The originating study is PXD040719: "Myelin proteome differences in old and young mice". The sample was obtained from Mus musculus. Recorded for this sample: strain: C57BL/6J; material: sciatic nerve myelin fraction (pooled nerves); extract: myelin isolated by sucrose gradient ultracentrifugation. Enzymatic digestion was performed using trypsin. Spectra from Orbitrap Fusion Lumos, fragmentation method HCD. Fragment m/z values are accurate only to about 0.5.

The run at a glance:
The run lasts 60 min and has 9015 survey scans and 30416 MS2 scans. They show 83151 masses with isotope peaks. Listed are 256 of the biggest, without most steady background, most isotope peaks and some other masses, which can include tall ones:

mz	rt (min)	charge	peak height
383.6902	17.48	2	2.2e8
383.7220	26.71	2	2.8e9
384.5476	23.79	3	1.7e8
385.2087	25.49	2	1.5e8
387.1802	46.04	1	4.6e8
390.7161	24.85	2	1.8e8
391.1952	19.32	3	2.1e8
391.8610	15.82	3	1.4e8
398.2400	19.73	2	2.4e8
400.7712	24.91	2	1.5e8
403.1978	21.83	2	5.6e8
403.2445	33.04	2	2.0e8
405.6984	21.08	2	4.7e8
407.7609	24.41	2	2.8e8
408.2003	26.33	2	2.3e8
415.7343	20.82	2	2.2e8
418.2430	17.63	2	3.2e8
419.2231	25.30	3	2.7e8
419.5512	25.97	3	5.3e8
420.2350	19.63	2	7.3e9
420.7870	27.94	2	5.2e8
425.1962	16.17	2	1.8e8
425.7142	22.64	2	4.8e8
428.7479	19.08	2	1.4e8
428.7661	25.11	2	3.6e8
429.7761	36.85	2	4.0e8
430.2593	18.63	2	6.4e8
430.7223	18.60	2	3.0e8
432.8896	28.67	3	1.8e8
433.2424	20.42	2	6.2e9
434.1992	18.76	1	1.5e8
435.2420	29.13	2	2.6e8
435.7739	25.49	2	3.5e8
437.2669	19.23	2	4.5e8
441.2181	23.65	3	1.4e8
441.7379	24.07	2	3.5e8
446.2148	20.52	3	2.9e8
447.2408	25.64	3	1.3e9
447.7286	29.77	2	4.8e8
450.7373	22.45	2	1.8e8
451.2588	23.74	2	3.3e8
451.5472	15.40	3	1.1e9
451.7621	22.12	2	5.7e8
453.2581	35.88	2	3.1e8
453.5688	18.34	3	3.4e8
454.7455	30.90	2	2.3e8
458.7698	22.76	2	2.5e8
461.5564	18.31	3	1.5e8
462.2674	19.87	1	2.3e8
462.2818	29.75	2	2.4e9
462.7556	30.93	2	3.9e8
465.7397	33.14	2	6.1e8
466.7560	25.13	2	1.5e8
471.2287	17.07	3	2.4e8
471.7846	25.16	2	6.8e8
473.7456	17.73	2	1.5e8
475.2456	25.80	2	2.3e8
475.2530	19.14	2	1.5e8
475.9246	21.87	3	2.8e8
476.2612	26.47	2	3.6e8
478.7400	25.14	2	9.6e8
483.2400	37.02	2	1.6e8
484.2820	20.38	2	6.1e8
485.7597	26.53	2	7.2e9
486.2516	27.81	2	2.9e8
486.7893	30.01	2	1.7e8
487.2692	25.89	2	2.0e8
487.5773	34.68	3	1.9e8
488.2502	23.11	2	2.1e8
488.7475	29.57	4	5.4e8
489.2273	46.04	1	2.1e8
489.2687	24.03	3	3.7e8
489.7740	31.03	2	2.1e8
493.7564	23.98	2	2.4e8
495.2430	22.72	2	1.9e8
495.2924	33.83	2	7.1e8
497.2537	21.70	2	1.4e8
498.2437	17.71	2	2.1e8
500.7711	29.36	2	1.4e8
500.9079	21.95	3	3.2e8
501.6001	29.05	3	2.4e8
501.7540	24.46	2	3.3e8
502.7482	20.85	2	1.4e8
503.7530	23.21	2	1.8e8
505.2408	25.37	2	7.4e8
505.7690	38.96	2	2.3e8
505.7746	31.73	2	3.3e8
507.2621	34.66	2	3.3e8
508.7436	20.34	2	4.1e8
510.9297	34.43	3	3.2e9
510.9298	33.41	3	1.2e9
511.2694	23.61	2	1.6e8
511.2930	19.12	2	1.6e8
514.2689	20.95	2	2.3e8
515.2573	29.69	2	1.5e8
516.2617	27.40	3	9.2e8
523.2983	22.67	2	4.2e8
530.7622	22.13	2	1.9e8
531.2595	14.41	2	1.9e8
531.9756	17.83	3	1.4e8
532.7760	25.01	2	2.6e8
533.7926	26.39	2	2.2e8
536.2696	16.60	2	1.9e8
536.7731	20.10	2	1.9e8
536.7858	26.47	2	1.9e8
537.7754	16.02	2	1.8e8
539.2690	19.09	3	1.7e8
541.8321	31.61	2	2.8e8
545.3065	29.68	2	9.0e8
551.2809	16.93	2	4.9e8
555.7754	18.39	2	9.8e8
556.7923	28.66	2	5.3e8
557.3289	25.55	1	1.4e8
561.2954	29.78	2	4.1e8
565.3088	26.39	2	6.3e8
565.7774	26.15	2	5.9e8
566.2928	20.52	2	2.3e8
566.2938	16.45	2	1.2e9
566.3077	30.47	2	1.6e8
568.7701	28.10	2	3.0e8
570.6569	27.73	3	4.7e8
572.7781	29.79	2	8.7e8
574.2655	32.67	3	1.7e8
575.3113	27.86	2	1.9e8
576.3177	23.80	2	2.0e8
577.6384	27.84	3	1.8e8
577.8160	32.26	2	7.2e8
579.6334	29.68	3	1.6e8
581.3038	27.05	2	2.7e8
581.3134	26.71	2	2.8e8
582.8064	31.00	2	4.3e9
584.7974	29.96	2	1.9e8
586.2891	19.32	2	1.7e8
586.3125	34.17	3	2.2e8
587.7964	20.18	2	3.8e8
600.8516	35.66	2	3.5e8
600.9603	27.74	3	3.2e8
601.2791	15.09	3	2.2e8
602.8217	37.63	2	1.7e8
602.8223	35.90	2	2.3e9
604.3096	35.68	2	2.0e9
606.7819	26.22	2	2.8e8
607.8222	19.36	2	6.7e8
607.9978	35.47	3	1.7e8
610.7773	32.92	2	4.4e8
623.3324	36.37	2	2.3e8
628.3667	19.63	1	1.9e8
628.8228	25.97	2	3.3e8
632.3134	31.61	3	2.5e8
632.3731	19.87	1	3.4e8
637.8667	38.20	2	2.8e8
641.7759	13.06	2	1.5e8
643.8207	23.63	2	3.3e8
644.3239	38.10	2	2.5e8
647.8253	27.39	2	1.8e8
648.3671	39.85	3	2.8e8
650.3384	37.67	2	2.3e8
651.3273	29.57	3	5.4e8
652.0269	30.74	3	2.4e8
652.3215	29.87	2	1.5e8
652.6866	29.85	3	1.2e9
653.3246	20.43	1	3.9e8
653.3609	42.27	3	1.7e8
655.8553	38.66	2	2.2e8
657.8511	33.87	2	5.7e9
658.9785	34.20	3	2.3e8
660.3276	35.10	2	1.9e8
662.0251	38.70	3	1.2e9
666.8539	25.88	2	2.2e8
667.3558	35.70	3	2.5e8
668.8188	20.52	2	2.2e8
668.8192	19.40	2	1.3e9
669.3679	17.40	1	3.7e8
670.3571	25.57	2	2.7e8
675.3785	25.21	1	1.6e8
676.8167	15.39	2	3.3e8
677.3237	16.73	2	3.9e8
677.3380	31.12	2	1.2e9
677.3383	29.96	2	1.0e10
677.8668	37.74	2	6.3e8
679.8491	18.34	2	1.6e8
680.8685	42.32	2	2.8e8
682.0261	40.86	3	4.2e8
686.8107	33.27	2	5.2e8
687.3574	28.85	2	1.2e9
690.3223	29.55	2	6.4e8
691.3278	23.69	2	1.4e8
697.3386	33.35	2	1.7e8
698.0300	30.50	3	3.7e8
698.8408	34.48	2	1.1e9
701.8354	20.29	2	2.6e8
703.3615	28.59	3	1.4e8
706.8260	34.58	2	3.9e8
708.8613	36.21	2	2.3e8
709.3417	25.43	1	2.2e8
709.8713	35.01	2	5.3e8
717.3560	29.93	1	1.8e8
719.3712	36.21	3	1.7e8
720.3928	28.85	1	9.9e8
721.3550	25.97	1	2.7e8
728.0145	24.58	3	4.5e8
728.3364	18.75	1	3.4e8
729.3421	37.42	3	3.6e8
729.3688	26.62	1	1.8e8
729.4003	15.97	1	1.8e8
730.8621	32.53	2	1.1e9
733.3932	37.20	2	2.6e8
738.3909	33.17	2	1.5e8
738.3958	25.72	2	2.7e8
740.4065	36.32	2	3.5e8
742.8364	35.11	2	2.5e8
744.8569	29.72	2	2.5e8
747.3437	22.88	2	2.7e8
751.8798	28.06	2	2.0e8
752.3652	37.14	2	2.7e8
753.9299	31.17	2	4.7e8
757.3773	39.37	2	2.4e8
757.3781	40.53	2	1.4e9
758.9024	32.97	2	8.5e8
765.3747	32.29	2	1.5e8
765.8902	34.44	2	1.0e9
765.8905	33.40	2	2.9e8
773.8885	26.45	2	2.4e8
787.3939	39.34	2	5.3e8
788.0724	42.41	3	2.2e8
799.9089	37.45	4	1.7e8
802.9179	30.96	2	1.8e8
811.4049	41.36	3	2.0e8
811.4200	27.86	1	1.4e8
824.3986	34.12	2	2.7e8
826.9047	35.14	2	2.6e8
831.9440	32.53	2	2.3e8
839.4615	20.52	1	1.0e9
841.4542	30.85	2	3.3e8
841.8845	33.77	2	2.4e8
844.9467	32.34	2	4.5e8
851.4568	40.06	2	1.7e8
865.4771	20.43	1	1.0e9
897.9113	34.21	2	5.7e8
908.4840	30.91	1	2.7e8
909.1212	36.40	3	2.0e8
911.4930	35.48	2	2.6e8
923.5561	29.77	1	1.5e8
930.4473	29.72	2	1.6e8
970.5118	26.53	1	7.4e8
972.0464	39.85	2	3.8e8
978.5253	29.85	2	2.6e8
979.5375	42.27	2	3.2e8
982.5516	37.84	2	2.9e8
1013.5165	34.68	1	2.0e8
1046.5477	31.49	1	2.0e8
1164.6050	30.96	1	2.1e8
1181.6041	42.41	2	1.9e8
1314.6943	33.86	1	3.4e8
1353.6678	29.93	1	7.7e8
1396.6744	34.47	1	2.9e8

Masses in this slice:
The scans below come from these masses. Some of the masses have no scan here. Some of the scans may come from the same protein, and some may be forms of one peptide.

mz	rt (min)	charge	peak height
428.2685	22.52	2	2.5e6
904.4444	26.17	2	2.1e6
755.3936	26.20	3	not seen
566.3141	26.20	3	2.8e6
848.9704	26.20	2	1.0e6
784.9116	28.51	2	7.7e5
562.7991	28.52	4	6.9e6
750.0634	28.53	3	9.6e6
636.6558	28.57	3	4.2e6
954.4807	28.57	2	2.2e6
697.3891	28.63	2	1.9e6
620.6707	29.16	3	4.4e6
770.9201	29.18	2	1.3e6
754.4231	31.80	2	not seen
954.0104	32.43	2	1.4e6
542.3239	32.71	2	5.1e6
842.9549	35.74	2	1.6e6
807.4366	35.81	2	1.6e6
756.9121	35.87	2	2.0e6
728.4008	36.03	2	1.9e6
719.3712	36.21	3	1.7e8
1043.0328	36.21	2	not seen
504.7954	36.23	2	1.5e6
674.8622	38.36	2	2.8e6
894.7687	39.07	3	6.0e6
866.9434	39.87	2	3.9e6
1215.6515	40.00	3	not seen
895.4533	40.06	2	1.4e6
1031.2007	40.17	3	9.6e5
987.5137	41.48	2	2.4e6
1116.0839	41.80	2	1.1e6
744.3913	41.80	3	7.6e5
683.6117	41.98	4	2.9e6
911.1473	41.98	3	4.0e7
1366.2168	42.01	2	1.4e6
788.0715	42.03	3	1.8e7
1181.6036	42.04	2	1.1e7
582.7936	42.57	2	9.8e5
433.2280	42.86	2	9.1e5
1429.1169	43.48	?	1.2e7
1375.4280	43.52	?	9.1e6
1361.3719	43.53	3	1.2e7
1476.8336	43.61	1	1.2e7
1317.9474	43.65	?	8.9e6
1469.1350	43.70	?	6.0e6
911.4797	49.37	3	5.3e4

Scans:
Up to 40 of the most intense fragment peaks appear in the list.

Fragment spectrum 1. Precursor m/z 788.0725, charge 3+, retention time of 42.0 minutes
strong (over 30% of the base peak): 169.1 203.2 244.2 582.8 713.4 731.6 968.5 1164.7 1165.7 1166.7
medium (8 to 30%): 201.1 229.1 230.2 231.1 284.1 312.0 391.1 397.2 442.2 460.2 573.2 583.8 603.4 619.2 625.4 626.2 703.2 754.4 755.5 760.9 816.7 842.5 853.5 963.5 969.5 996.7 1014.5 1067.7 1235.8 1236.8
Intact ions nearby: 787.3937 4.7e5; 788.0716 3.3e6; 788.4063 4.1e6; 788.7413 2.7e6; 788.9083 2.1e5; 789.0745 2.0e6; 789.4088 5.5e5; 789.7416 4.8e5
Top candidate: MVTGALGTPADLAPVDVEFSFPK
Assignment confidence: 0.99
Other candidates: none in contention
Protein: Periaxin (Prx, O55103)
Peak identities: 203.2 a2 | 244.2 y2 | 391.1 y3 | 442.2 b5-H2O | 460.2 b5 | 573.2 b6 | 582.8 y10++ | 625.4 y5 | 713.4 b8-H2O | 731.6 b8 | 754.4 y6 | 816.7 y15++ | 853.5 y7 | 968.5 y8 | 969.5 y8 M+1 | 1014.5 b11 | 1067.7 y9 | 1164.7 y10 | 1165.7 y10 M+1 | 1235.8 y11

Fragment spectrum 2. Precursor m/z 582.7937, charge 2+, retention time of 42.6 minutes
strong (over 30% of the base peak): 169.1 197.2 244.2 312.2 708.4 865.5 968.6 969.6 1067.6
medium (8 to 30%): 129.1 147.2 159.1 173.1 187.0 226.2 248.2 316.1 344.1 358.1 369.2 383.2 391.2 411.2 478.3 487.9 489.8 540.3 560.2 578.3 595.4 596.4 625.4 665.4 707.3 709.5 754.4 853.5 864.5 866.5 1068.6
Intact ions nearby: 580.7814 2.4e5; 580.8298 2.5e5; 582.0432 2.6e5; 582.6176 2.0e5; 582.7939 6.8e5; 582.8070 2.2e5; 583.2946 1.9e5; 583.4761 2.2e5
Against scan 1, the neutral mass is about 1197.62 Da lighter. Shared peaks include scan 1's y2, y3, y5, y6, y7, y8 and y9.
Top candidate: PVDVEFSFPK
Assignment confidence: 0.90
Other candidates: none in contention
Protein: Periaxin (Prx, O55103)
Peak identities: 129.1 y1-H2O | 147.2 y1 | 169.1 a2 | 197.2 b2 | 226.2 y2-H2O | 244.2 y2 | 312.2 b3 | 383.2 a4 | 391.2 y3 | 411.2 b4 | 478.3 y4 | 540.3 b5 | 625.4 y5 | 754.4 y6 | 853.5 y7 | 968.6 y8 | 969.6 y8 M+1 | 1067.6 y9 | 1068.6 y9 M+1

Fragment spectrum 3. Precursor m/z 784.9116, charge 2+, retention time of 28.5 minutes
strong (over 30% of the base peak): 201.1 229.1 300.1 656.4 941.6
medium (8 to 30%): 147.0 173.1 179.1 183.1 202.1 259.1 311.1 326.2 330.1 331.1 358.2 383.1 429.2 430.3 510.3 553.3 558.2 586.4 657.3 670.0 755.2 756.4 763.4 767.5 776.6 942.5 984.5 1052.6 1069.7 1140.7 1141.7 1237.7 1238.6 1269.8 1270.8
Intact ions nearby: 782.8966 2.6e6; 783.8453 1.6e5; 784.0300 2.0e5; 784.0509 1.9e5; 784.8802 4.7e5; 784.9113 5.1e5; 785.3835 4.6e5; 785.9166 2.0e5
Top candidate: AEVEAQGEVPEVALK
Assignment confidence: 0.99
Other candidates: none in contention
Protein: Periaxin (Prx, O55103)
Peak identities: 147.0 y1 | 173.1 a2 | 183.1 b2-H2O | 201.1 b2 | 300.1 b3 | 331.1 y3 | 429.2 b4 | 430.3 y4 | 656.4 y6 | 657.3 y6 M+1 | 941.6 y9 | 942.5 y9 M+1 | 1052.6 y10-NH3 | 1069.7 y10 | 1140.7 y11 | 1141.7 y11 M+1 | 1238.6 b12 | 1269.8 y12 | 1270.8 y12 M+1

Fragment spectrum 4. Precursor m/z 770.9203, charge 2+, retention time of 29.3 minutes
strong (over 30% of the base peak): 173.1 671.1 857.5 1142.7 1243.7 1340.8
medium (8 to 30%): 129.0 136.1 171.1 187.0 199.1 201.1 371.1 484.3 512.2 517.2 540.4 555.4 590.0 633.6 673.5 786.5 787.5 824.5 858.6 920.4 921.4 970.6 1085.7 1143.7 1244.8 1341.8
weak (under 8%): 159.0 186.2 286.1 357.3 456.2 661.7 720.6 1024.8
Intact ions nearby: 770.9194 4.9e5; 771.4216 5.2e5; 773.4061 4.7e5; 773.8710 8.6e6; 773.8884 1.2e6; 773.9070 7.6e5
Top candidate: TVPTGDLALRPGTVSG
Assignment confidence: 0.99
Other candidates: none in contention
Protein: Periaxin (Prx, O55103)
Peak identities: 173.1 a2 | 201.1 b2 | 456.2 b5 | 517.2 y6 | 590.0 b12++ | 671.1 y14++ | 673.5 y7 | 720.6 y15++ | 786.5 y8 | 787.5 y8 M+1 | 857.5 y9 | 858.6 y9 M+1 | 970.6 y10 | 1024.8 b10 | 1085.7 y11 | 1142.7 y12 | 1143.7 y12 M+1 | 1243.7 y13 | 1244.8 y13 M+1 | 1340.8 y14 | 1341.8 y14 M+1

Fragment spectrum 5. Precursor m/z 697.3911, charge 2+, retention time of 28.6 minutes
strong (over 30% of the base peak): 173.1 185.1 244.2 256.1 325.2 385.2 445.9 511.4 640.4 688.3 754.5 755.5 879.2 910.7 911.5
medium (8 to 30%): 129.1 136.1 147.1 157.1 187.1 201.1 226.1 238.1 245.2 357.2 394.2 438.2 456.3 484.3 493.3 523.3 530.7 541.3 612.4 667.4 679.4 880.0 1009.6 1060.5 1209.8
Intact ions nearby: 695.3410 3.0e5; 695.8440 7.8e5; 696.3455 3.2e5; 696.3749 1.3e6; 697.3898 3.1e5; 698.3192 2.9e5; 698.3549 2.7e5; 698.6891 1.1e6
Top candidate: PSAEVGVPQVSVPK
Assignment confidence: 0.99
Other candidates: none in contention
Protein: Periaxin (Prx, O55103)
Peak identities: 129.1 y1-H2O | 147.1 y1 | 157.1 a2 | 185.1 b2 | 226.1 y2-H2O | 238.1 b3-H2O | 244.2 y2 | 256.1 b3 | 325.2 y3-H2O | 357.2 a4 | 385.2 b4 | 484.3 b5 | 511.4 y5-H2O | 523.3 b6-H2O | 541.3 b6 | 612.4 a7 | 640.4 b7 | 688.3 parent-H2O++ | 754.5 y7 | 755.5 y7 M+1 | 910.7 y9 | 911.5 y9 M+1 | 1009.6 y10 | 1209.8 y12

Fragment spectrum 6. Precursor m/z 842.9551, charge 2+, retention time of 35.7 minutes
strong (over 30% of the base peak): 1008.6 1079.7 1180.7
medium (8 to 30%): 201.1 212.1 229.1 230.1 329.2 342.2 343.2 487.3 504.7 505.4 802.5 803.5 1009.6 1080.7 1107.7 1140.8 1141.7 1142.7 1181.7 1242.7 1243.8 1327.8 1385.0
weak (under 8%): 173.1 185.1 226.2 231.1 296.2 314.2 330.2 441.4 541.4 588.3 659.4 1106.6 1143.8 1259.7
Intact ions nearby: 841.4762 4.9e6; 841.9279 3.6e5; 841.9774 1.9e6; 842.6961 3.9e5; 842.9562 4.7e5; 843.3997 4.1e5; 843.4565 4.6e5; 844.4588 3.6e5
Top candidate: ATGAGFTAPQIELVGPR
Assignment confidence: 0.50
Other candidates: ATGAGFTAPQLELVGPR (prob. 0.50)
The I/L forms fit the peaks equally well.
Protein: Periaxin (Prx, O55103)
Peak identities (first sequence): 173.1 b2 | 212.1 b3-H2O | 230.1 b3 | 329.2 y3 | 487.3 b6-H2O | 504.7 y9++ | 505.4 b6 | 541.4 y5 | 588.3 b7-H2O | 659.4 b8-H2O | 1008.6 y9 | 1009.6 y9 M+1 | 1079.7 y10 | 1080.7 y10 M+1 | 1180.7 y11 | 1181.7 y11 M+1 | 1327.8 y12 | 1385.0 y13

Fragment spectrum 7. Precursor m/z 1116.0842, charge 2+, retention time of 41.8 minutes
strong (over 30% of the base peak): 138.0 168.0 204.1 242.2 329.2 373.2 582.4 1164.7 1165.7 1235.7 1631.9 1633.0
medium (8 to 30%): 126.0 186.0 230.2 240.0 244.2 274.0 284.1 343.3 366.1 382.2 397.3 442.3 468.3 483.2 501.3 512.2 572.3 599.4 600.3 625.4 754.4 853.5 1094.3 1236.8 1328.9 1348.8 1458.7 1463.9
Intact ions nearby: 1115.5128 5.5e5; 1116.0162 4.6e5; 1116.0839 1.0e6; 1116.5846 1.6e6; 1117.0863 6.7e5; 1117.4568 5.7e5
Against scan 1, this peptide measures about 131.04 Da lighter. Recurring here: that scan's y2, y5, y6, y7 and y11. Moved by the same mass: scan 1's b5 to 329.2 (b4 here), b6 to 442.3 (b5 here), b8 to 600.3 (b7 here).
Top candidate: VTGALGTPADLAPVDVEFSFPK
Assignment confidence: 0.99
Other candidates: none in contention
Protein: Periaxin (Prx, O55103)
Peak identities: 230.2 a3 | 244.2 y2 | 329.2 b4 | 373.2 y3-H2O | 442.3 b5 | 572.3 a7 | 582.4 b7-H2O | 600.3 b7 | 625.4 y5 | 754.4 y6 | 853.5 y7 | 1164.7 y10 or b13 | 1235.7 y11 | 1236.8 y11 M+1 | 1348.8 y12 | 1463.9 y13 | 1631.9 y15 | 1633.0 y15 M+1

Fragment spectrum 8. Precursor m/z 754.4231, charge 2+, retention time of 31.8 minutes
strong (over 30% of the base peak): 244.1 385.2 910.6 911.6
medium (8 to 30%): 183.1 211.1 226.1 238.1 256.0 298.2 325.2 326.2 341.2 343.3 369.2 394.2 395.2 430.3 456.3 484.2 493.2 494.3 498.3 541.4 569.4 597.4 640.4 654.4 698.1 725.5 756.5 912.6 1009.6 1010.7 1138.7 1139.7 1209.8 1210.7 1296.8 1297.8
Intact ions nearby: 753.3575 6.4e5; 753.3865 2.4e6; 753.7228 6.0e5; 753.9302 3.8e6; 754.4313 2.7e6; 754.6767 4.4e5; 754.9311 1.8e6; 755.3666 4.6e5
Top candidate: LPSAEVGVPQ[Deamidated]VSVPK
Assignment confidence: 0.90
Other candidates: none in contention
Protein: Periaxin (Prx, O55103)
Peak identities: 183.1 a2 | 211.1 b2 | 226.1 y2-H2O | 244.1 y2 | 298.2 b3 | 325.2 y3-H2O | 341.2 a4 | 343.3 y3 | 369.2 b4 | 430.3 y4 | 456.3 y9++ | 498.3 b5 | 569.4 a6 | 597.4 b6 | 640.4 y6-H2O or y13-H2O++ | 654.4 b7 | 698.1 y14++ | 725.5 a8 | 911.6 y9 | 912.6 y9 M+1 | 1010.7 y10 | 1139.7 y11 | 1210.7 y12 | 1297.8 y13

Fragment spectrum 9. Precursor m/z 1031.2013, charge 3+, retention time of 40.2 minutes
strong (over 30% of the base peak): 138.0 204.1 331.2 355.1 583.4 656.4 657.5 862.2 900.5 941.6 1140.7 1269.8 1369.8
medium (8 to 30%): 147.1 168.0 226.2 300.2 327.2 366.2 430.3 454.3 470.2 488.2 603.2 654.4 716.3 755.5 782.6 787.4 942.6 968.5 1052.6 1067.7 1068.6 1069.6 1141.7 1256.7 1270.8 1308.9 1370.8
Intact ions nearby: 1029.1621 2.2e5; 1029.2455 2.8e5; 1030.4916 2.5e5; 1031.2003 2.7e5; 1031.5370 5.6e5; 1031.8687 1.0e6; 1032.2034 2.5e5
Relative to scan 3, this peptide measures about 1522.77 Da heavier. Recurring here: scan 3's y1, y3, y4, y6, y9, y10, y11 and y12.
Top candidate: LDVAAPSM[Oxidation]GVDLALPGAEVEAQGEVPEVALK
Assignment confidence: 0.70
Other candidates: LDVAAP[Oxidation]SMGVDLALPGAEVEAQGEVPEVALK (prob. 0.10); LDVAAPSMGVDLALP[Oxidation]GAEVEAQGEVPEVALK (prob. 0.05)
Positional isomers that this scan does not fully resolve.
Protein: Periaxin (Prx, O55103)
Peak identities (first sequence): 147.1 y1 | 300.2 a3 | 331.2 y3 | 430.3 y4 | 470.2 b5 | 654.4 b7 | 656.4 y6 | 657.5 y6 M+1 | 755.5 y7 | 862.2 y17++ | 941.6 y9 | 942.6 y9 M+1 | 1052.6 y10-NH3 | 1069.6 y10 | 1140.7 y11 | 1141.7 y11 M+1 | 1256.7 b13 | 1269.8 y12 | 1270.8 y12 M+1 | 1369.8 b14 | 1370.8 b14 M+1

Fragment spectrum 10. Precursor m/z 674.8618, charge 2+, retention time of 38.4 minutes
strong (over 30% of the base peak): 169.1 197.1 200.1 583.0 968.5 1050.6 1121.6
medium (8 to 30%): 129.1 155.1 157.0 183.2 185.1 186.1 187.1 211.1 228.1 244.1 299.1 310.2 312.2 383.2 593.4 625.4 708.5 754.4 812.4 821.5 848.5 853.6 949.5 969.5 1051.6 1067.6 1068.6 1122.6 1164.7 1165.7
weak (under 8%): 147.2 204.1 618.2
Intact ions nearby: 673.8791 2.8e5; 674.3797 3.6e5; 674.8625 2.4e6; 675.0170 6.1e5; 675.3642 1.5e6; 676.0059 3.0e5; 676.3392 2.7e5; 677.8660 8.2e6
Against scan 2, the neutral mass is about 184.14 Da heavier. Shared peaks include that scan's y1, y2, y5, y6, y8 and y9.
Top candidate: LAPVDVEFSFPK
Assignment confidence: 0.99
Other candidates: none in contention
Protein: Periaxin (Prx, O55103)
Peak identities: 129.1 y1-H2O | 147.2 y1 | 185.1 b2 | 244.1 y2 | 583.0 y10++ | 618.2 y11++ | 625.4 y5 | 754.4 y6 | 853.6 y7 or b8-H2O | 968.5 y8 | 969.5 y8 M+1 | 1050.6 y9-NH3 | 1051.6 y9-NH3 M+1 | 1067.6 y9 | 1068.6 y9 M+1 | 1164.7 y10 | 1165.7 y10 M+1

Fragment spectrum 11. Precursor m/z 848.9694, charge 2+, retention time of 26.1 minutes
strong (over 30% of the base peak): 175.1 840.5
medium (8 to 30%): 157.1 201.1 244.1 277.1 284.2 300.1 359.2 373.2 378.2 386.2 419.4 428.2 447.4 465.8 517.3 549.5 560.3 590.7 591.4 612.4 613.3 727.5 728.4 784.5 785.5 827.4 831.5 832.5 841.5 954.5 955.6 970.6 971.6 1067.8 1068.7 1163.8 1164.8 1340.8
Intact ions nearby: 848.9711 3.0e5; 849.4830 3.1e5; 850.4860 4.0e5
Compared with scan 4, this peptide measures about 156.10 Da heavier. Recurring here: scan 4's y6, y10 and y14. Moved by the same mass: scan 4's b5 to 612.4 (b6 here).
Top candidate: RTVPTGDLALRPGTVSG
Assignment confidence: 0.85
Other candidates: none in contention
Protein: Periaxin (Prx, O55103)
Peak identities: 517.3 y6 | 612.4 b6 | 727.5 b7 | 728.4 b7 M+1 | 970.6 y10 | 971.6 y10 M+1 | 1068.7 y11-NH3 | 1340.8 y14

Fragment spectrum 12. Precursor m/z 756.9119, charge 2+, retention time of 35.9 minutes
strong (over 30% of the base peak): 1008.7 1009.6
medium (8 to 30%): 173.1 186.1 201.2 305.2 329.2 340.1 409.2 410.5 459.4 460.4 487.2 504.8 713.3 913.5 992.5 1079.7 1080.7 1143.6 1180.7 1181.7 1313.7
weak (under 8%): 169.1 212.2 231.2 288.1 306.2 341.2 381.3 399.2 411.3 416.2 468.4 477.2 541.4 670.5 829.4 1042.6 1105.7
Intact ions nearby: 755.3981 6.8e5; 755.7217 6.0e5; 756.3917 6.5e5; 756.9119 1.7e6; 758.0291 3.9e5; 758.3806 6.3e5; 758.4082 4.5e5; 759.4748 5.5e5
Top candidate: GAGFTAPQIELVGPR
Assignment confidence: 0.50
Other candidates: GAGFTAPQLELVGPR (prob. 0.50)
The I/L forms fit the peaks equally well.
Protein: Periaxin (Prx, O55103)
Peak identities (first sequence): 169.1 b3-NH3 | 186.1 b3 | 305.2 a4 | 329.2 y3 | 416.2 b5-H2O | 477.2 a6 | 487.2 b6-H2O | 504.8 y9++ | 541.4 y5 | 670.5 y6 | 713.3 b8-NH3 | 1008.7 y9 | 1009.6 y9 M+1 | 1079.7 y10 | 1080.7 y10 M+1 | 1180.7 y11 | 1181.7 y11 M+1

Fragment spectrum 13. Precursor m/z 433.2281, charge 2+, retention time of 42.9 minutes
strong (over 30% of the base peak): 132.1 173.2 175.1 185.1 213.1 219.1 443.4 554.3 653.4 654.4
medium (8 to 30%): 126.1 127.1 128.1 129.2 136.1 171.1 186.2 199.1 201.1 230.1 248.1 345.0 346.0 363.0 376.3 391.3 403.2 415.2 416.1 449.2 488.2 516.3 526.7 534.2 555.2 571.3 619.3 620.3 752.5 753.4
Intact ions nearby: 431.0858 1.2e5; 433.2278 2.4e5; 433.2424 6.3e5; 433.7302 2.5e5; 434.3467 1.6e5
Top candidate: MPTFGLSL
Assignment confidence: 0.65
Other candidates: none in contention
Protein: Periaxin (Prx, O55103), if the peptide is right
Peak identities: 132.1 y1 | 201.1 a2 or y2-H2O | 219.1 y2 | 516.3 b5-H2O | 534.2 b5 | 619.3 y6-H2O or a6

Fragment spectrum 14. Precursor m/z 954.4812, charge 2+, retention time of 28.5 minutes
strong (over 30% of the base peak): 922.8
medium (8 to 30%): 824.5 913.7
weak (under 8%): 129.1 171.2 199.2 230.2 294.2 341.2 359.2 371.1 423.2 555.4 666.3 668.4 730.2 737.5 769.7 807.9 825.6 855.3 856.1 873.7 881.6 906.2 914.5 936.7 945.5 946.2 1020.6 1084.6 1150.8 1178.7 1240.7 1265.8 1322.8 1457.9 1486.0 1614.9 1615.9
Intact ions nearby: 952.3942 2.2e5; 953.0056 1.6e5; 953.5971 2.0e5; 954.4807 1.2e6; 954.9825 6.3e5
Top candidate: PTGDLALRPGTVSGYEM[Oxidation]K
Assignment confidence: 0.99
Other candidates: none in contention
Protein: Periaxin (Prx, O55103)
Peak identities: 129.1 y1-H2O | 171.2 a2 | 199.2 b2 | 294.2 y2 | 371.1 b4 | 423.2 y3 | 555.4 b6 | 668.4 b7 | 824.5 b8 | 825.6 b8 M+1 | 881.6 b17++ | 906.2 y17++ | 945.5 parent-H2O++ | 1084.6 y10 | 1150.8 a12 | 1178.7 b12 | 1240.7 y11 | 1265.8 b13 | 1322.8 b14 | 1457.9 a15 | 1486.0 b15 | 1614.9 b16 | 1615.9 b16 M+1

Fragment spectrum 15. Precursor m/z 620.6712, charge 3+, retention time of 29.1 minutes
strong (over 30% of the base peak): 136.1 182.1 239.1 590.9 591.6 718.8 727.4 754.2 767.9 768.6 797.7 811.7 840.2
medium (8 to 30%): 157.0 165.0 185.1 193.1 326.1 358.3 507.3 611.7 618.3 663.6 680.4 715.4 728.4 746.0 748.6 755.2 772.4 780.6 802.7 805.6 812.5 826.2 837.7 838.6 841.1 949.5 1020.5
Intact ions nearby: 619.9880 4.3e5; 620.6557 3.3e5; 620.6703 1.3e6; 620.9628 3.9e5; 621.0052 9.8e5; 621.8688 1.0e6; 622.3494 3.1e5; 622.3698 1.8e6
Top candidate: RTVPTGDLALRPGTVSGY
Assignment confidence: 0.90
Other candidates: none in contention
Protein: Periaxin (Prx, O55103)
Peak identities: 136.1 imm. Y | 182.1 y1 | 239.1 y2 | 326.1 y3 | 590.9 b11++ | 680.4 y7 | 718.8 b14++ | 727.4 b7 | 728.4 b7 M+1 | 767.9 b15++ | 811.7 b16++ | 840.2 b17++ | 949.5 y9 | 1020.5 y10

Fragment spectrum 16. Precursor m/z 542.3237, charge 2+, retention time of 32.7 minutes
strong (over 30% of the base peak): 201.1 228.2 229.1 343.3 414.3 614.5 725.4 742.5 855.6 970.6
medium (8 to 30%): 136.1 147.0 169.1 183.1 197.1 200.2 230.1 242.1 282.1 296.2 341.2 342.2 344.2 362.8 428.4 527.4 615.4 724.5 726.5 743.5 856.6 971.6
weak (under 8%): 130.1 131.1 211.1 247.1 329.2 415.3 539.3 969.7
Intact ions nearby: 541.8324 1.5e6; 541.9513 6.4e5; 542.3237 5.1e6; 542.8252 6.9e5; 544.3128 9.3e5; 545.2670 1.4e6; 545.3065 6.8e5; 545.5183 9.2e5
Top candidate: LN[Deamidated]IQSLAPVK
Assignment confidence: 0.90
Other candidates: none in contention
Protein: Periaxin (Prx, O55103)
Peak identities: 130.1 y1-NH3 | 147.0 y1 | 201.1 a2 | 211.1 b2-H2O | 228.2 y2-H2O | 229.1 b2 | 342.2 b3 | 343.3 y3 | 362.8 y7-H2O++ | 414.3 y4 | 415.3 y4 M+1 | 428.4 y8++ | 527.4 y5 | 539.3 b5-H2O | 614.5 y6 | 615.4 y6 M+1 | 724.5 y7-H2O or b7-NH3 | 725.4 y7-NH3 | 726.5 y7-NH3 M+1 | 742.5 y7 | 743.5 y7 M+1 | 855.6 y8 | 856.6 y8 M+1 | 970.6 y9 | 971.6 y9 M+1

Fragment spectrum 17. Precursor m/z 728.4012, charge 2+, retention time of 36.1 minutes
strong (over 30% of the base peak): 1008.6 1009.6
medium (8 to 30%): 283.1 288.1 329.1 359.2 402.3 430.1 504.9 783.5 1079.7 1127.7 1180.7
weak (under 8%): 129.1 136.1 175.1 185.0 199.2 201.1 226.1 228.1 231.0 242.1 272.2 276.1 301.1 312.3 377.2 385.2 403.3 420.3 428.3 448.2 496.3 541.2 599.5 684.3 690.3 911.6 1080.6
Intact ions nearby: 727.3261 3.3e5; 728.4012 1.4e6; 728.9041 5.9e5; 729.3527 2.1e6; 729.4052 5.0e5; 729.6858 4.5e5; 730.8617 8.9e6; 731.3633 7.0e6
Top candidate: AGFTAPQIELVGPR
Assignment confidence: 0.50
Other candidates: AGFTAPQLELVGPR (prob. 0.50)
The I/L forms fit the peaks equally well.
Protein: Periaxin (Prx, O55103)
Peak identities (first sequence): 129.1 b2 | 175.1 y1 | 272.2 y2 | 276.1 b3 | 312.3 y3-NH3 | 329.1 y3 | 359.2 b4-H2O | 377.2 b4 | 420.3 a5 | 428.3 y4 | 430.1 b5-H2O | 448.2 b5 | 504.9 y9++ | 541.2 y5 | 783.5 y7 | 911.6 y8 | 1008.6 y9 | 1009.6 y9 M+1 | 1079.7 y10 | 1080.6 y10 M+1 | 1127.7 b11 | 1180.7 y11

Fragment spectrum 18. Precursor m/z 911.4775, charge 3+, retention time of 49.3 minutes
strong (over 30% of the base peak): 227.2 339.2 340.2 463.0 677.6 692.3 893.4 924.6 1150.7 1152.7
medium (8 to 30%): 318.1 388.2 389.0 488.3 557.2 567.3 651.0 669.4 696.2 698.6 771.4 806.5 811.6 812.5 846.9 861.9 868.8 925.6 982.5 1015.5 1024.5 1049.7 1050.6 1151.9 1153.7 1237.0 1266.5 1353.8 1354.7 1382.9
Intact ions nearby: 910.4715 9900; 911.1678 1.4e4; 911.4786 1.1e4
Top candidate: RAELVEIIVETEAQTGVSGFNVAGGGK isolated at M+1
Assignment confidence: 0.55
Other candidates: RAELVEIIVETEAQ[Deamidated]TGVSGFNVAGGGK (prob. 0.25)
Protein: Periaxin (Prx, O55103), if the peptide is right
Peak identities (first sequence): 318.1 y4 | 339.2 b3-H2O | 463.0 b8++ | 488.3 y6 | 692.3 b12++ | 698.6 b6 | 806.5 y9 | 811.6 b7 | 812.5 b7 M+1 | 893.4 y10 | 924.6 b8 | 925.6 b8 M+1 | 1049.7 y12 | 1050.6 y12 M+1 | 1150.7 y13 | 1151.9 y13 M+1 | 1152.7 b10 | 1153.7 b10 M+1 | 1382.9 b12

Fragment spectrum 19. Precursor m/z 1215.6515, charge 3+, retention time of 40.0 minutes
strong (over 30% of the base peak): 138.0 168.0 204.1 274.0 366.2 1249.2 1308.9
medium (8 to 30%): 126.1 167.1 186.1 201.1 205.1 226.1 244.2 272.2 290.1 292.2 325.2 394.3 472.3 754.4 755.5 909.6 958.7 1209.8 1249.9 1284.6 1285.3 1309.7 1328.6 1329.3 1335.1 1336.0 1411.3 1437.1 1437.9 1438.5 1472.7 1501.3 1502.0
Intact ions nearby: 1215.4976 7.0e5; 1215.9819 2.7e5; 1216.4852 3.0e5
Top candidate: AEAEAATGAGFTAPQIELVGPRLPSAEVGVPQVSVPK isolated at M+1
Assignment confidence: 0.40
Other candidates: AEAEAATGAGFTAPQLELVGPRLPSAEVGVPQVSVPK isolated at M+1 (prob. 0.40)
The I/L forms fit the peaks equally well.
Protein: Periaxin (Prx, O55103)
Peak identities (first sequence): 201.1 b2 | 226.1 y2-H2O | 244.2 y2 | 272.2 b3 | 325.2 y3-H2O | 472.3 b5 | 754.4 y7 | 755.5 y7 M+1 | 958.7 y19++ | 1249.2 y24++ | 1284.6 y25++ | 1335.1 y26++ | 1437.1 y28++ or b30-H2O++ | 1472.7 y29++ | 1501.3 y30++

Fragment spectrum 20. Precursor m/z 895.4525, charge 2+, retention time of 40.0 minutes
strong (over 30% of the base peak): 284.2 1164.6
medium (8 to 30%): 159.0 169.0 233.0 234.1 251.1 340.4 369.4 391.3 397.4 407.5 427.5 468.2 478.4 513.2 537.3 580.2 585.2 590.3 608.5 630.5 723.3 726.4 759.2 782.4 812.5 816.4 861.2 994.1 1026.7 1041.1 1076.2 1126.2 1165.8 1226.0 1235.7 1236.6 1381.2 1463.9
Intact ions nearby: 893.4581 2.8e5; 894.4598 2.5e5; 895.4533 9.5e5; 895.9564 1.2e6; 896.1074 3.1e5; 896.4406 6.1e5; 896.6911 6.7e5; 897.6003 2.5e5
Against scan 7, this peptide measures about 441.26 Da lighter. The peaks in common include that scan's y11 and y13. Shifted by that mass: that scan's b7 to 159.0 (b2 here).
Top candidate: GTPADLAPVDVEFSFPK
Assignment confidence: 0.99
Other candidates: none in contention
Protein: Periaxin (Prx, O55103)
Peak identities: 159.0 b2 | 391.3 y3 | 478.4 y4 | 537.3 b6-H2O | 608.5 b7-H2O or y5-NH3 | 723.3 b8 | 759.2 y14-H2O++ | 816.4 y15++ | 1164.6 y10 | 1235.7 y11 | 1236.6 y11 M+1 | 1463.9 y13

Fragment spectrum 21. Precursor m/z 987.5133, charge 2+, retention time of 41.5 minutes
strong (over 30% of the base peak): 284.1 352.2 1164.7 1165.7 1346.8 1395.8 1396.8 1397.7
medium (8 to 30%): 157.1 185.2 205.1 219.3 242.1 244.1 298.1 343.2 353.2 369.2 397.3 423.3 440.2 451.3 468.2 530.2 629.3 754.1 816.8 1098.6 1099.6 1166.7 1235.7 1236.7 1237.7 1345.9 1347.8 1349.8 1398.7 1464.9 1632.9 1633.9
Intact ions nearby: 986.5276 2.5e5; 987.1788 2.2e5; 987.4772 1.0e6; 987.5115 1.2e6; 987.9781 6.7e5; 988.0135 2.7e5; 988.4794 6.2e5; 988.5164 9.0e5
Relative to scan 20, the neutral mass is about 184.12 Da heavier. The peaks in common include that scan's y10, y11 and y15++. Shifted by that mass: that scan's b2 to 343.2 (b4 here).
Top candidate: ALGTPADLAPVDVEFSFPK
Assignment confidence: 0.99
Other candidates: none in contention
Protein: Periaxin (Prx, O55103)
Peak identities: 157.1 a2 | 185.2 b2 | 242.1 b3 | 244.1 y2 | 343.2 b4 | 423.3 b5-NH3 | 440.2 b5 | 816.8 y15++ | 1164.7 y10 | 1235.7 y11 | 1349.8 b14

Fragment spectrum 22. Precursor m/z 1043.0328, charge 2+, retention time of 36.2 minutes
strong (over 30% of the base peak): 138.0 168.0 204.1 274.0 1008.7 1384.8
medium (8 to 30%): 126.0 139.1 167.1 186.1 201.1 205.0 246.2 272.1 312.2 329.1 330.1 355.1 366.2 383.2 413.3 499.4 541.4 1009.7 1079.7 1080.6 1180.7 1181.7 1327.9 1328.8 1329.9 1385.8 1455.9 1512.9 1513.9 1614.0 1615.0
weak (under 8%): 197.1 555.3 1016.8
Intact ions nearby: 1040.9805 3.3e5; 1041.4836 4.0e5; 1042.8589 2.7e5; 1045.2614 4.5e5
Top candidate: EAEAATGAGFTAPQIELVGPR
Assignment confidence: 0.50
Other candidates: EAEAATGAGFTAPQLELVGPR (prob. 0.50)
The I/L forms fit the peaks equally well.
Protein: Periaxin (Prx, O55103)
Peak identities (first sequence): 201.1 b2 | 272.1 y2 | 312.2 b3-H2O or y3-NH3 | 329.1 y3 | 383.2 b4-H2O | 541.4 y5 | 555.3 b6-H2O | 1008.7 y9 | 1009.7 y9 M+1 | 1079.7 y10 | 1080.6 y10 M+1 | 1180.7 y11 | 1181.7 y11 M+1 | 1327.9 y12 | 1384.8 y13 | 1385.8 y13 M+1 | 1455.9 y14 | 1512.9 y15 | 1513.9 y15 M+1 | 1614.0 y16 | 1615.0 y16 M+1

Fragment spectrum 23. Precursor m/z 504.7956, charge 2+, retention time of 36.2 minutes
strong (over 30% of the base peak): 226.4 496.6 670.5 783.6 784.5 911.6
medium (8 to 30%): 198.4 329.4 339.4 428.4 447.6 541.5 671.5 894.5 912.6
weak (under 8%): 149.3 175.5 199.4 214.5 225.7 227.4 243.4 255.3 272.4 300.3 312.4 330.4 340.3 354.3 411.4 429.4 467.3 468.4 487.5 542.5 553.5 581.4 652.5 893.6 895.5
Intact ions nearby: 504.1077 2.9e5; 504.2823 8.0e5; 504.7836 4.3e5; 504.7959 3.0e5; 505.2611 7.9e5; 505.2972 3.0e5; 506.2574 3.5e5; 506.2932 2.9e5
Top candidate: PQIELVGPR
Assignment confidence: 0.50
Other candidates: PQLELVGPR (prob. 0.50)
The I/L forms fit the peaks equally well.
Protein: Periaxin (Prx, O55103)
Peak identities (first sequence): 198.4 a2 | 226.4 b2 | 255.3 y2-NH3 | 272.4 y2 | 312.4 y3-NH3 | 329.4 y3 | 339.4 b3 | 411.4 y4-NH3 | 428.4 y4 | 429.4 y4 M+1 | 447.6 y8-H2O++ | 468.4 b4 | 541.5 y5 | 542.5 y5 M+1 | 553.5 a5 | 581.4 b5 | 670.5 y6 | 671.5 y6 M+1 | 783.6 y7 | 784.5 y7 M+1 | 893.6 y8-H2O | 894.5 y8-NH3 | 895.5 y8-NH3 M+1 | 911.6 y8 | 912.6 y8 M+1

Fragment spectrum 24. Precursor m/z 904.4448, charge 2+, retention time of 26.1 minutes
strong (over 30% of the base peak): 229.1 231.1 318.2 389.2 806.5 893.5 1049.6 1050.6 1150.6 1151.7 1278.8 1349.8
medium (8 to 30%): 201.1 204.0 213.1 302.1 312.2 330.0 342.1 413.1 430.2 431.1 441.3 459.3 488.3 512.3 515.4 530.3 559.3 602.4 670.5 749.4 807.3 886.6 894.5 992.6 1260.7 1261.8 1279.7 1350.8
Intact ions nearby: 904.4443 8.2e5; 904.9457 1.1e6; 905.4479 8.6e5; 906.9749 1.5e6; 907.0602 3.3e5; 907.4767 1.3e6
Top candidate: VETEAQTGVSGFNVAGGGK
Assignment confidence: 0.99
Other candidates: none in contention
Protein: Periaxin (Prx, O55103)
Peak identities: 201.1 a2 | 229.1 b2 | 302.1 a3 | 312.2 b3-H2O | 318.2 y4 | 389.2 y5 | 441.3 b4-H2O | 459.3 b4 | 488.3 y6 | 512.3 b5-H2O | 530.3 b5 | 602.4 y7 | 749.4 y8 | 806.5 y9 | 807.3 y9 M+1 | 893.5 y10 | 894.5 y10 M+1 | 992.6 y11 | 1049.6 y12 | 1050.6 y12 M+1 | 1150.6 y13 | 1151.7 y13 M+1 | 1260.7 y14-H2O | 1261.8 y14-NH3 | 1278.8 y14 | 1279.7 y14 M+1 | 1349.8 y15 | 1350.8 y15 M+1

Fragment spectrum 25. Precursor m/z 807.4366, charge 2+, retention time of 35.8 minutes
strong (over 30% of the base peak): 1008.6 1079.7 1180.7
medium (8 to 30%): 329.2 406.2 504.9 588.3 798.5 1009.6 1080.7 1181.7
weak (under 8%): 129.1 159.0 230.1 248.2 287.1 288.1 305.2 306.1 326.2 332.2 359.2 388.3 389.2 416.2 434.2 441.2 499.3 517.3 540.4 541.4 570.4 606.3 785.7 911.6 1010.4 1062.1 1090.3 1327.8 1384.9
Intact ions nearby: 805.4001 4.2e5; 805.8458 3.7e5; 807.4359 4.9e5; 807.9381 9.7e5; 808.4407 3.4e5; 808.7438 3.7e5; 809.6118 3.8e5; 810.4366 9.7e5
Top candidate: TGAGFTAPQIELVGPR
Assignment confidence: 0.50
Other candidates: TGAGFTAPQLELVGPR (prob. 0.50)
The I/L forms fit the peaks equally well.
Protein: Periaxin (Prx, O55103)
Peak identities (first sequence): 159.0 b2 | 230.1 b3 | 287.1 b4 | 329.2 y3 | 406.2 a5 | 416.2 b5-H2O | 434.2 b5 | 504.9 y9++ | 517.3 b6-H2O | 540.4 y10++ | 541.4 y5 | 588.3 b7-H2O | 606.3 b7 | 798.5 parent-H2O++ | 911.6 y8 | 1008.6 y9 | 1009.6 y9 M+1 | 1079.7 y10 | 1080.7 y10 M+1 | 1180.7 y11 | 1181.7 y11 M+1 | 1327.8 y12 | 1384.9 y13

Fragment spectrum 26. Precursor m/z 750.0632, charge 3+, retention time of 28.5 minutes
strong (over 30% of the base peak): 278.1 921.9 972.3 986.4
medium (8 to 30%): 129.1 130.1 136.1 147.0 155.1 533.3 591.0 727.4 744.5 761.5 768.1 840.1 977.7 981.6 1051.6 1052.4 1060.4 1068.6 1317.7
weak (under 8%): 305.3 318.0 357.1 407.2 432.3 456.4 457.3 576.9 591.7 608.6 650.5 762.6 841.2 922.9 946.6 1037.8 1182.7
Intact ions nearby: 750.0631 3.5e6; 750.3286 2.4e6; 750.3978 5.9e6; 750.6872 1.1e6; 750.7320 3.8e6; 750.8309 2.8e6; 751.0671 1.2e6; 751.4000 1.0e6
Against scan 15, this peptide measures about 388.18 Da heavier. The peaks in common include scan 15's b7, b11++, b15++ and b17++. Moved by the same mass: scan 15's y7 to 1068.6 (y10 here).
Top candidate: RTVPTGDLALRPGTVSGYEMK
Assignment confidence: 0.99
Other candidates: none in contention
Protein: Periaxin (Prx, O55103)
Peak identities: 129.1 a1 or y1-H2O | 136.1 imm. Y | 147.0 y1 | 278.1 y2 | 357.1 b3 | 407.2 y3 | 456.4 b9++ | 591.0 b11++ | 727.4 b7 | 744.5 parent-H2O+++ | 761.5 y14++ | 768.1 b15++ | 840.1 b17++ | 921.9 b18++ | 946.6 y18++ | 986.4 b19++ | 1051.6 b20++ | 1068.6 y10 | 1317.7 b13-NH3

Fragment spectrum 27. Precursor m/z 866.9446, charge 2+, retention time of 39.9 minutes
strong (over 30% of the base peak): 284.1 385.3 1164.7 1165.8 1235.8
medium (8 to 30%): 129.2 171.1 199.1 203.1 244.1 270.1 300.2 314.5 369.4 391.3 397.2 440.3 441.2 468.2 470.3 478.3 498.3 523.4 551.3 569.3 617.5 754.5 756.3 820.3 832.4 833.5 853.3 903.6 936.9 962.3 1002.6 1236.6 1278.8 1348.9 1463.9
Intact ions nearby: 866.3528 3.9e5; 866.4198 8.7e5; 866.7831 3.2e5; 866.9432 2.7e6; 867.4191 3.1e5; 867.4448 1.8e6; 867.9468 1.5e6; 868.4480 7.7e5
Against scan 20, this peptide measures about 57.02 Da lighter. The peaks in common include that scan's y3, y4, y10, y11 and y13.
Top candidate: TPADLAPVDVEFSFPK
Assignment confidence: 0.99
Other candidates: none in contention
Protein: Periaxin (Prx, O55103)
Peak identities: 129.2 y1-H2O | 171.1 a2 | 199.1 b2 | 244.1 y2 | 270.1 b3 | 385.3 b4 | 391.3 y3 | 470.3 a5 | 478.3 y4 | 498.3 b5 | 551.3 b6-H2O | 569.3 b6 | 754.5 y6 | 853.3 y7 | 1164.7 y10 | 1165.8 y10 M+1 | 1235.8 y11 | 1236.6 y11 M+1 | 1348.9 y12 | 1463.9 y13

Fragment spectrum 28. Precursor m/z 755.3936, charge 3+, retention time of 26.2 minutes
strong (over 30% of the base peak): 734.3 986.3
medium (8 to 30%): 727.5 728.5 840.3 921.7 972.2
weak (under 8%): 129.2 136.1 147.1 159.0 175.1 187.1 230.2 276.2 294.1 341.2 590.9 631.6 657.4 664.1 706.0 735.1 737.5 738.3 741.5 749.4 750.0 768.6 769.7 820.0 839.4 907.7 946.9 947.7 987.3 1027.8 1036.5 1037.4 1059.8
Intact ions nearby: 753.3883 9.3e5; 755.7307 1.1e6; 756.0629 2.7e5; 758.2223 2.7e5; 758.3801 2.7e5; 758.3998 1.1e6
Relative to scan 26, the neutral mass is about 15.99 Da heavier. The peaks in common include scan 26's b7, b11++, b18++, b19++ and y1. Moved by the same mass: that scan's y2 to 294.1.
Top candidate: RTVPTGDLALRPGTVSGYEM[Oxidation]K
Assignment confidence: 0.90
Other candidates: none in contention
Protein: Periaxin (Prx, O55103)
Peak identities: 136.1 imm. Y | 147.1 y1 | 230.2 a2 | 294.1 y2 | 590.9 b11++ | 727.5 b7 | 840.3 b8 or b17++ | 921.7 b18++ | 986.3 b19++

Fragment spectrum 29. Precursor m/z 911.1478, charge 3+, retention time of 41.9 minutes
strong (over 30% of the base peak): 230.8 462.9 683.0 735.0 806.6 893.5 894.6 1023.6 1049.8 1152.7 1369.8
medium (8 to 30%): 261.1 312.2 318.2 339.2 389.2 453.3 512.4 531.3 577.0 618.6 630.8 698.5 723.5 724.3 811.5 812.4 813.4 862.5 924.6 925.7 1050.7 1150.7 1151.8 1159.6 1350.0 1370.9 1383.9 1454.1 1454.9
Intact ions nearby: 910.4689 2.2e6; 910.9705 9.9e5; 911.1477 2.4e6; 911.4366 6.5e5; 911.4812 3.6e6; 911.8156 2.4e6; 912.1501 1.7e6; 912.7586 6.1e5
Relative to scan 24, the neutral mass is about 923.55 Da heavier. The peaks in common include that scan's y4, y5, y9, y10, y12 and y13. Shifted by that mass: that scan's b2 to 1152.7 (b10 here).
Top candidate: RAELVEIIVETEAQTGVSGFNVAGGGK
Assignment confidence: 0.99
Other candidates: none in contention
Protein: Periaxin (Prx, O55103)
Peak identities: 261.1 y3 | 318.2 y4 | 339.2 b3-H2O | 389.2 y5 | 453.3 b4-NH3 | 462.9 b8++ | 512.4 b9++ | 577.0 b10++ | 698.5 b6 | 806.6 y9 | 811.5 b7 | 893.5 y10 | 924.6 b8 | 1023.6 b9 | 1049.8 y12 | 1050.7 y12 M+1 | 1150.7 y13 | 1151.8 y13 M+1 | 1152.7 b10

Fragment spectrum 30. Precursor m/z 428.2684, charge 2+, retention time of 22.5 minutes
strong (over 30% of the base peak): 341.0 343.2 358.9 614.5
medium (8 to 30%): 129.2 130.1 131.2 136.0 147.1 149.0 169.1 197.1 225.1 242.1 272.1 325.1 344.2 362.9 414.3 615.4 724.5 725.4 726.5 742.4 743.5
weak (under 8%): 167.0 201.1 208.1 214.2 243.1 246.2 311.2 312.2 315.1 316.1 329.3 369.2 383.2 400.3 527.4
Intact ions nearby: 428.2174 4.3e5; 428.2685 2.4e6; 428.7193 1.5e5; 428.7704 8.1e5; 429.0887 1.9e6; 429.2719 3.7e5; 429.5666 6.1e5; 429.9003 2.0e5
Relative to scan 16, the neutral mass is about 228.11 Da lighter. The peaks in common include scan 16's y1, y3, y4, y5, y6 and y7.
Top candidate: IQSLAPVK
Assignment confidence: 0.99
Other candidates: none in contention
Protein: Periaxin (Prx, O55103)
Peak identities: 129.2 y1-H2O | 147.1 y1 | 214.2 a2 | 225.1 b2-NH3 | 242.1 b2 | 246.2 y2 | 311.2 b3-H2O | 312.2 b3-NH3 | 329.3 b3 | 343.2 y3 | 362.9 y7-H2O++ | 414.3 y4 | 527.4 y5 | 614.5 y6 | 615.4 y6 M+1 | 724.5 y7-H2O | 725.4 y7-NH3 | 726.5 y7-NH3 M+1 | 742.4 y7 | 743.5 y7 M+1

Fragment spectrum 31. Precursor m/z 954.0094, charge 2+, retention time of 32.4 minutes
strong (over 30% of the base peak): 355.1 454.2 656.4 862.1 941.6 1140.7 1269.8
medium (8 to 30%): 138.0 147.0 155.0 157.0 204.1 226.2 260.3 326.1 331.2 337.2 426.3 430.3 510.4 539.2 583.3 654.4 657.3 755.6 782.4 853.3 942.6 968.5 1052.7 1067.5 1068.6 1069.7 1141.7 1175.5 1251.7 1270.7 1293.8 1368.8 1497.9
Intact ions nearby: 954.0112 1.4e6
Against scan 3, this peptide measures about 338.20 Da heavier. Recurring here: scan 3's y1, y3, y4, y6, y9, y10, y11 and y12. Shifted by that mass: scan 3's b2 to 539.2 (b6 here).
Top candidate: ALPGAEVEAQGEVPEVALK
Assignment confidence: 0.99
Other candidates: none in contention
Protein: Periaxin (Prx, O55103)
Peak identities: 147.0 y1 | 260.3 y2 | 331.2 y3 | 430.3 y4 | 539.2 b6 | 656.4 y6 | 657.3 y6 M+1 | 755.6 y7 | 862.1 y17++ | 941.6 y9 | 942.6 y9 M+1 | 1052.7 y10-NH3 | 1069.7 y10 | 1140.7 y11 | 1141.7 y11 M+1 | 1251.7 b13 | 1269.8 y12 | 1270.7 y12 M+1 | 1368.8 y13 | 1497.9 y14

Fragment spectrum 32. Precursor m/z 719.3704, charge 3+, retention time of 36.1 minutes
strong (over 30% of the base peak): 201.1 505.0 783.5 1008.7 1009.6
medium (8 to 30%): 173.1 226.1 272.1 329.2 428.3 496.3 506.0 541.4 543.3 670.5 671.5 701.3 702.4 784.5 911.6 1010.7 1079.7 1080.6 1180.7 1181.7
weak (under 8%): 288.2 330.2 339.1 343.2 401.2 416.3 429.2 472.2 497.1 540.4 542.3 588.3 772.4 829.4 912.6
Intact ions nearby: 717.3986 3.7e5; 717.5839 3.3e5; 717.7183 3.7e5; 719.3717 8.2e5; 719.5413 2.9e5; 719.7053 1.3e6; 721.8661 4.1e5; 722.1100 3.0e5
Top candidate: AEAEAATGAGFTAPQIELVGPR
Assignment confidence: 0.50
Other candidates: AEAEAATGAGFTAPQLELVGPR (prob. 0.50)
The I/L forms fit the peaks equally well.
Protein: Periaxin (Prx, O55103)
Peak identities (first sequence): 173.1 a2 | 201.1 b2 | 272.1 b3 or y2 | 329.2 y3 | 401.2 b4 | 428.3 y4 | 472.2 b5 | 505.0 y9++ | 540.4 y10++ | 541.4 y5 | 543.3 b6 | 670.5 y6 | 671.5 y6 M+1 | 701.3 b8 | 772.4 b9 | 783.5 y7 | 784.5 y7 M+1 | 829.4 b10 | 911.6 y8 | 912.6 y8 M+1 | 1008.7 y9 | 1009.6 y9 M+1 | 1079.7 y10 | 1080.6 y10 M+1 | 1180.7 y11 | 1181.7 y11 M+1

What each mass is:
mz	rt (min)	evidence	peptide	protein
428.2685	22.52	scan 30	IQSLAPVK	Prx
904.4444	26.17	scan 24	VETEAQTGVSGFNVAGGGK	Prx
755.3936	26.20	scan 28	RTVPTGDLALRPGTVSGYEM[Oxidation]K	Prx
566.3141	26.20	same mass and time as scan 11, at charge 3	RTVPTGDLALRPGTVSG	Prx
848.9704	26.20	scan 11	RTVPTGDLALRPGTVSG	Prx
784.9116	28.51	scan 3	AEVEAQGEVPEVALK	Prx
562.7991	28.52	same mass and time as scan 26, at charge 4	RTVPTGDLALRPGTVSGYEMK	Prx
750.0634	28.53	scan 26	RTVPTGDLALRPGTVSGYEMK	Prx
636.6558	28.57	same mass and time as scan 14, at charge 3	PTGDLALRPGTVSGYEM[Oxidation]K	Prx
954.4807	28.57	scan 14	PTGDLALRPGTVSGYEM[Oxidation]K	Prx
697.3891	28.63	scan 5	PSAEVGVPQVSVPK	Prx
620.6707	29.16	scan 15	RTVPTGDLALRPGTVSGY	Prx
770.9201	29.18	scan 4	TVPTGDLALRPGTVSG	Prx
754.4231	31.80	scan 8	LPSAEVGVPQ[Deamidated]VSVPK	Prx
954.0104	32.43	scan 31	ALPGAEVEAQGEVPEVALK	Prx
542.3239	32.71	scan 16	LN[Deamidated]IQSLAPVK	Prx
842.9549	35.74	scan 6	ATGAGFTAPQIELVGPR (I or L uncertain)	Prx
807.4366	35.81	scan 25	TGAGFTAPQIELVGPR (I or L uncertain)	Prx
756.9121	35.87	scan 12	GAGFTAPQIELVGPR (I or L uncertain)	Prx
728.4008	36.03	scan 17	AGFTAPQIELVGPR (I or L uncertain)	Prx
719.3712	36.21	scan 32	AEAEAATGAGFTAPQIELVGPR (I or L uncertain)	Prx
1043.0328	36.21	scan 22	EAEAATGAGFTAPQIELVGPR (I or L uncertain)	Prx
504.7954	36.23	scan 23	PQIELVGPR (I or L uncertain)	Prx
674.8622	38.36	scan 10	LAPVDVEFSFPK	Prx
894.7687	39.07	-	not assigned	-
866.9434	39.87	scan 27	TPADLAPVDVEFSFPK	Prx
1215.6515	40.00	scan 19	AEAEAATGAGFTAPQIELVGPRLPSAEVGVPQVSVPK isolated at M+1 (I or L uncertain)	Prx
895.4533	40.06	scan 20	GTPADLAPVDVEFSFPK	Prx
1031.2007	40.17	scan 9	LDVAAPSM[Oxidation]GVDLALPGAEVEAQGEVPEVALK (site uncertain)	Prx
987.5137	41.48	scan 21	ALGTPADLAPVDVEFSFPK	Prx
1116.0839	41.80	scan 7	VTGALGTPADLAPVDVEFSFPK	Prx
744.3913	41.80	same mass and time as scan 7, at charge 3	VTGALGTPADLAPVDVEFSFPK	Prx
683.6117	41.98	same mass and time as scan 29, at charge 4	RAELVEIIVETEAQTGVSGFNVAGGGK	Prx
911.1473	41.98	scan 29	RAELVEIIVETEAQTGVSGFNVAGGGK	Prx
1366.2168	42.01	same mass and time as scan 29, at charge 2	RAELVEIIVETEAQTGVSGFNVAGGGK	Prx
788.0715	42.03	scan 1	MVTGALGTPADLAPVDVEFSFPK	Prx
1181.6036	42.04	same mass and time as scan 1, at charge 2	MVTGALGTPADLAPVDVEFSFPK	Prx
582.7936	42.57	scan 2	PVDVEFSFPK	Prx
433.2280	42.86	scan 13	MPTFGLSL (uncertain)	Prx, if the peptide is right
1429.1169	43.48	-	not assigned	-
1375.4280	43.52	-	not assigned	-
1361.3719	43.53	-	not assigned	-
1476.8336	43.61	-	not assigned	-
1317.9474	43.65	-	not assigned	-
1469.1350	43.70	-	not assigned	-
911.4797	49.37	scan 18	RAELVEIIVETEAQTGVSGFNVAGGGK isolated at M+1 (uncertain)	Prx, if the peptide is right

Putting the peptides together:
- Scans 1, 2, 3, 4, 5, 6, 7, 8, 9, 10, 11, 12, 14, 15, 16, 17, 19, 20, 21, 22, 23, 24, 25, 26, 27, 28, 29, 30, 31 and 32: 29 peptides of Periaxin (Prx, O55103). These scans cover residues 13-39, 98-118, 127-136, 140-162, 219-255 and 326-356 of its 1391 residues. Scans 13 and 18 may belong here too.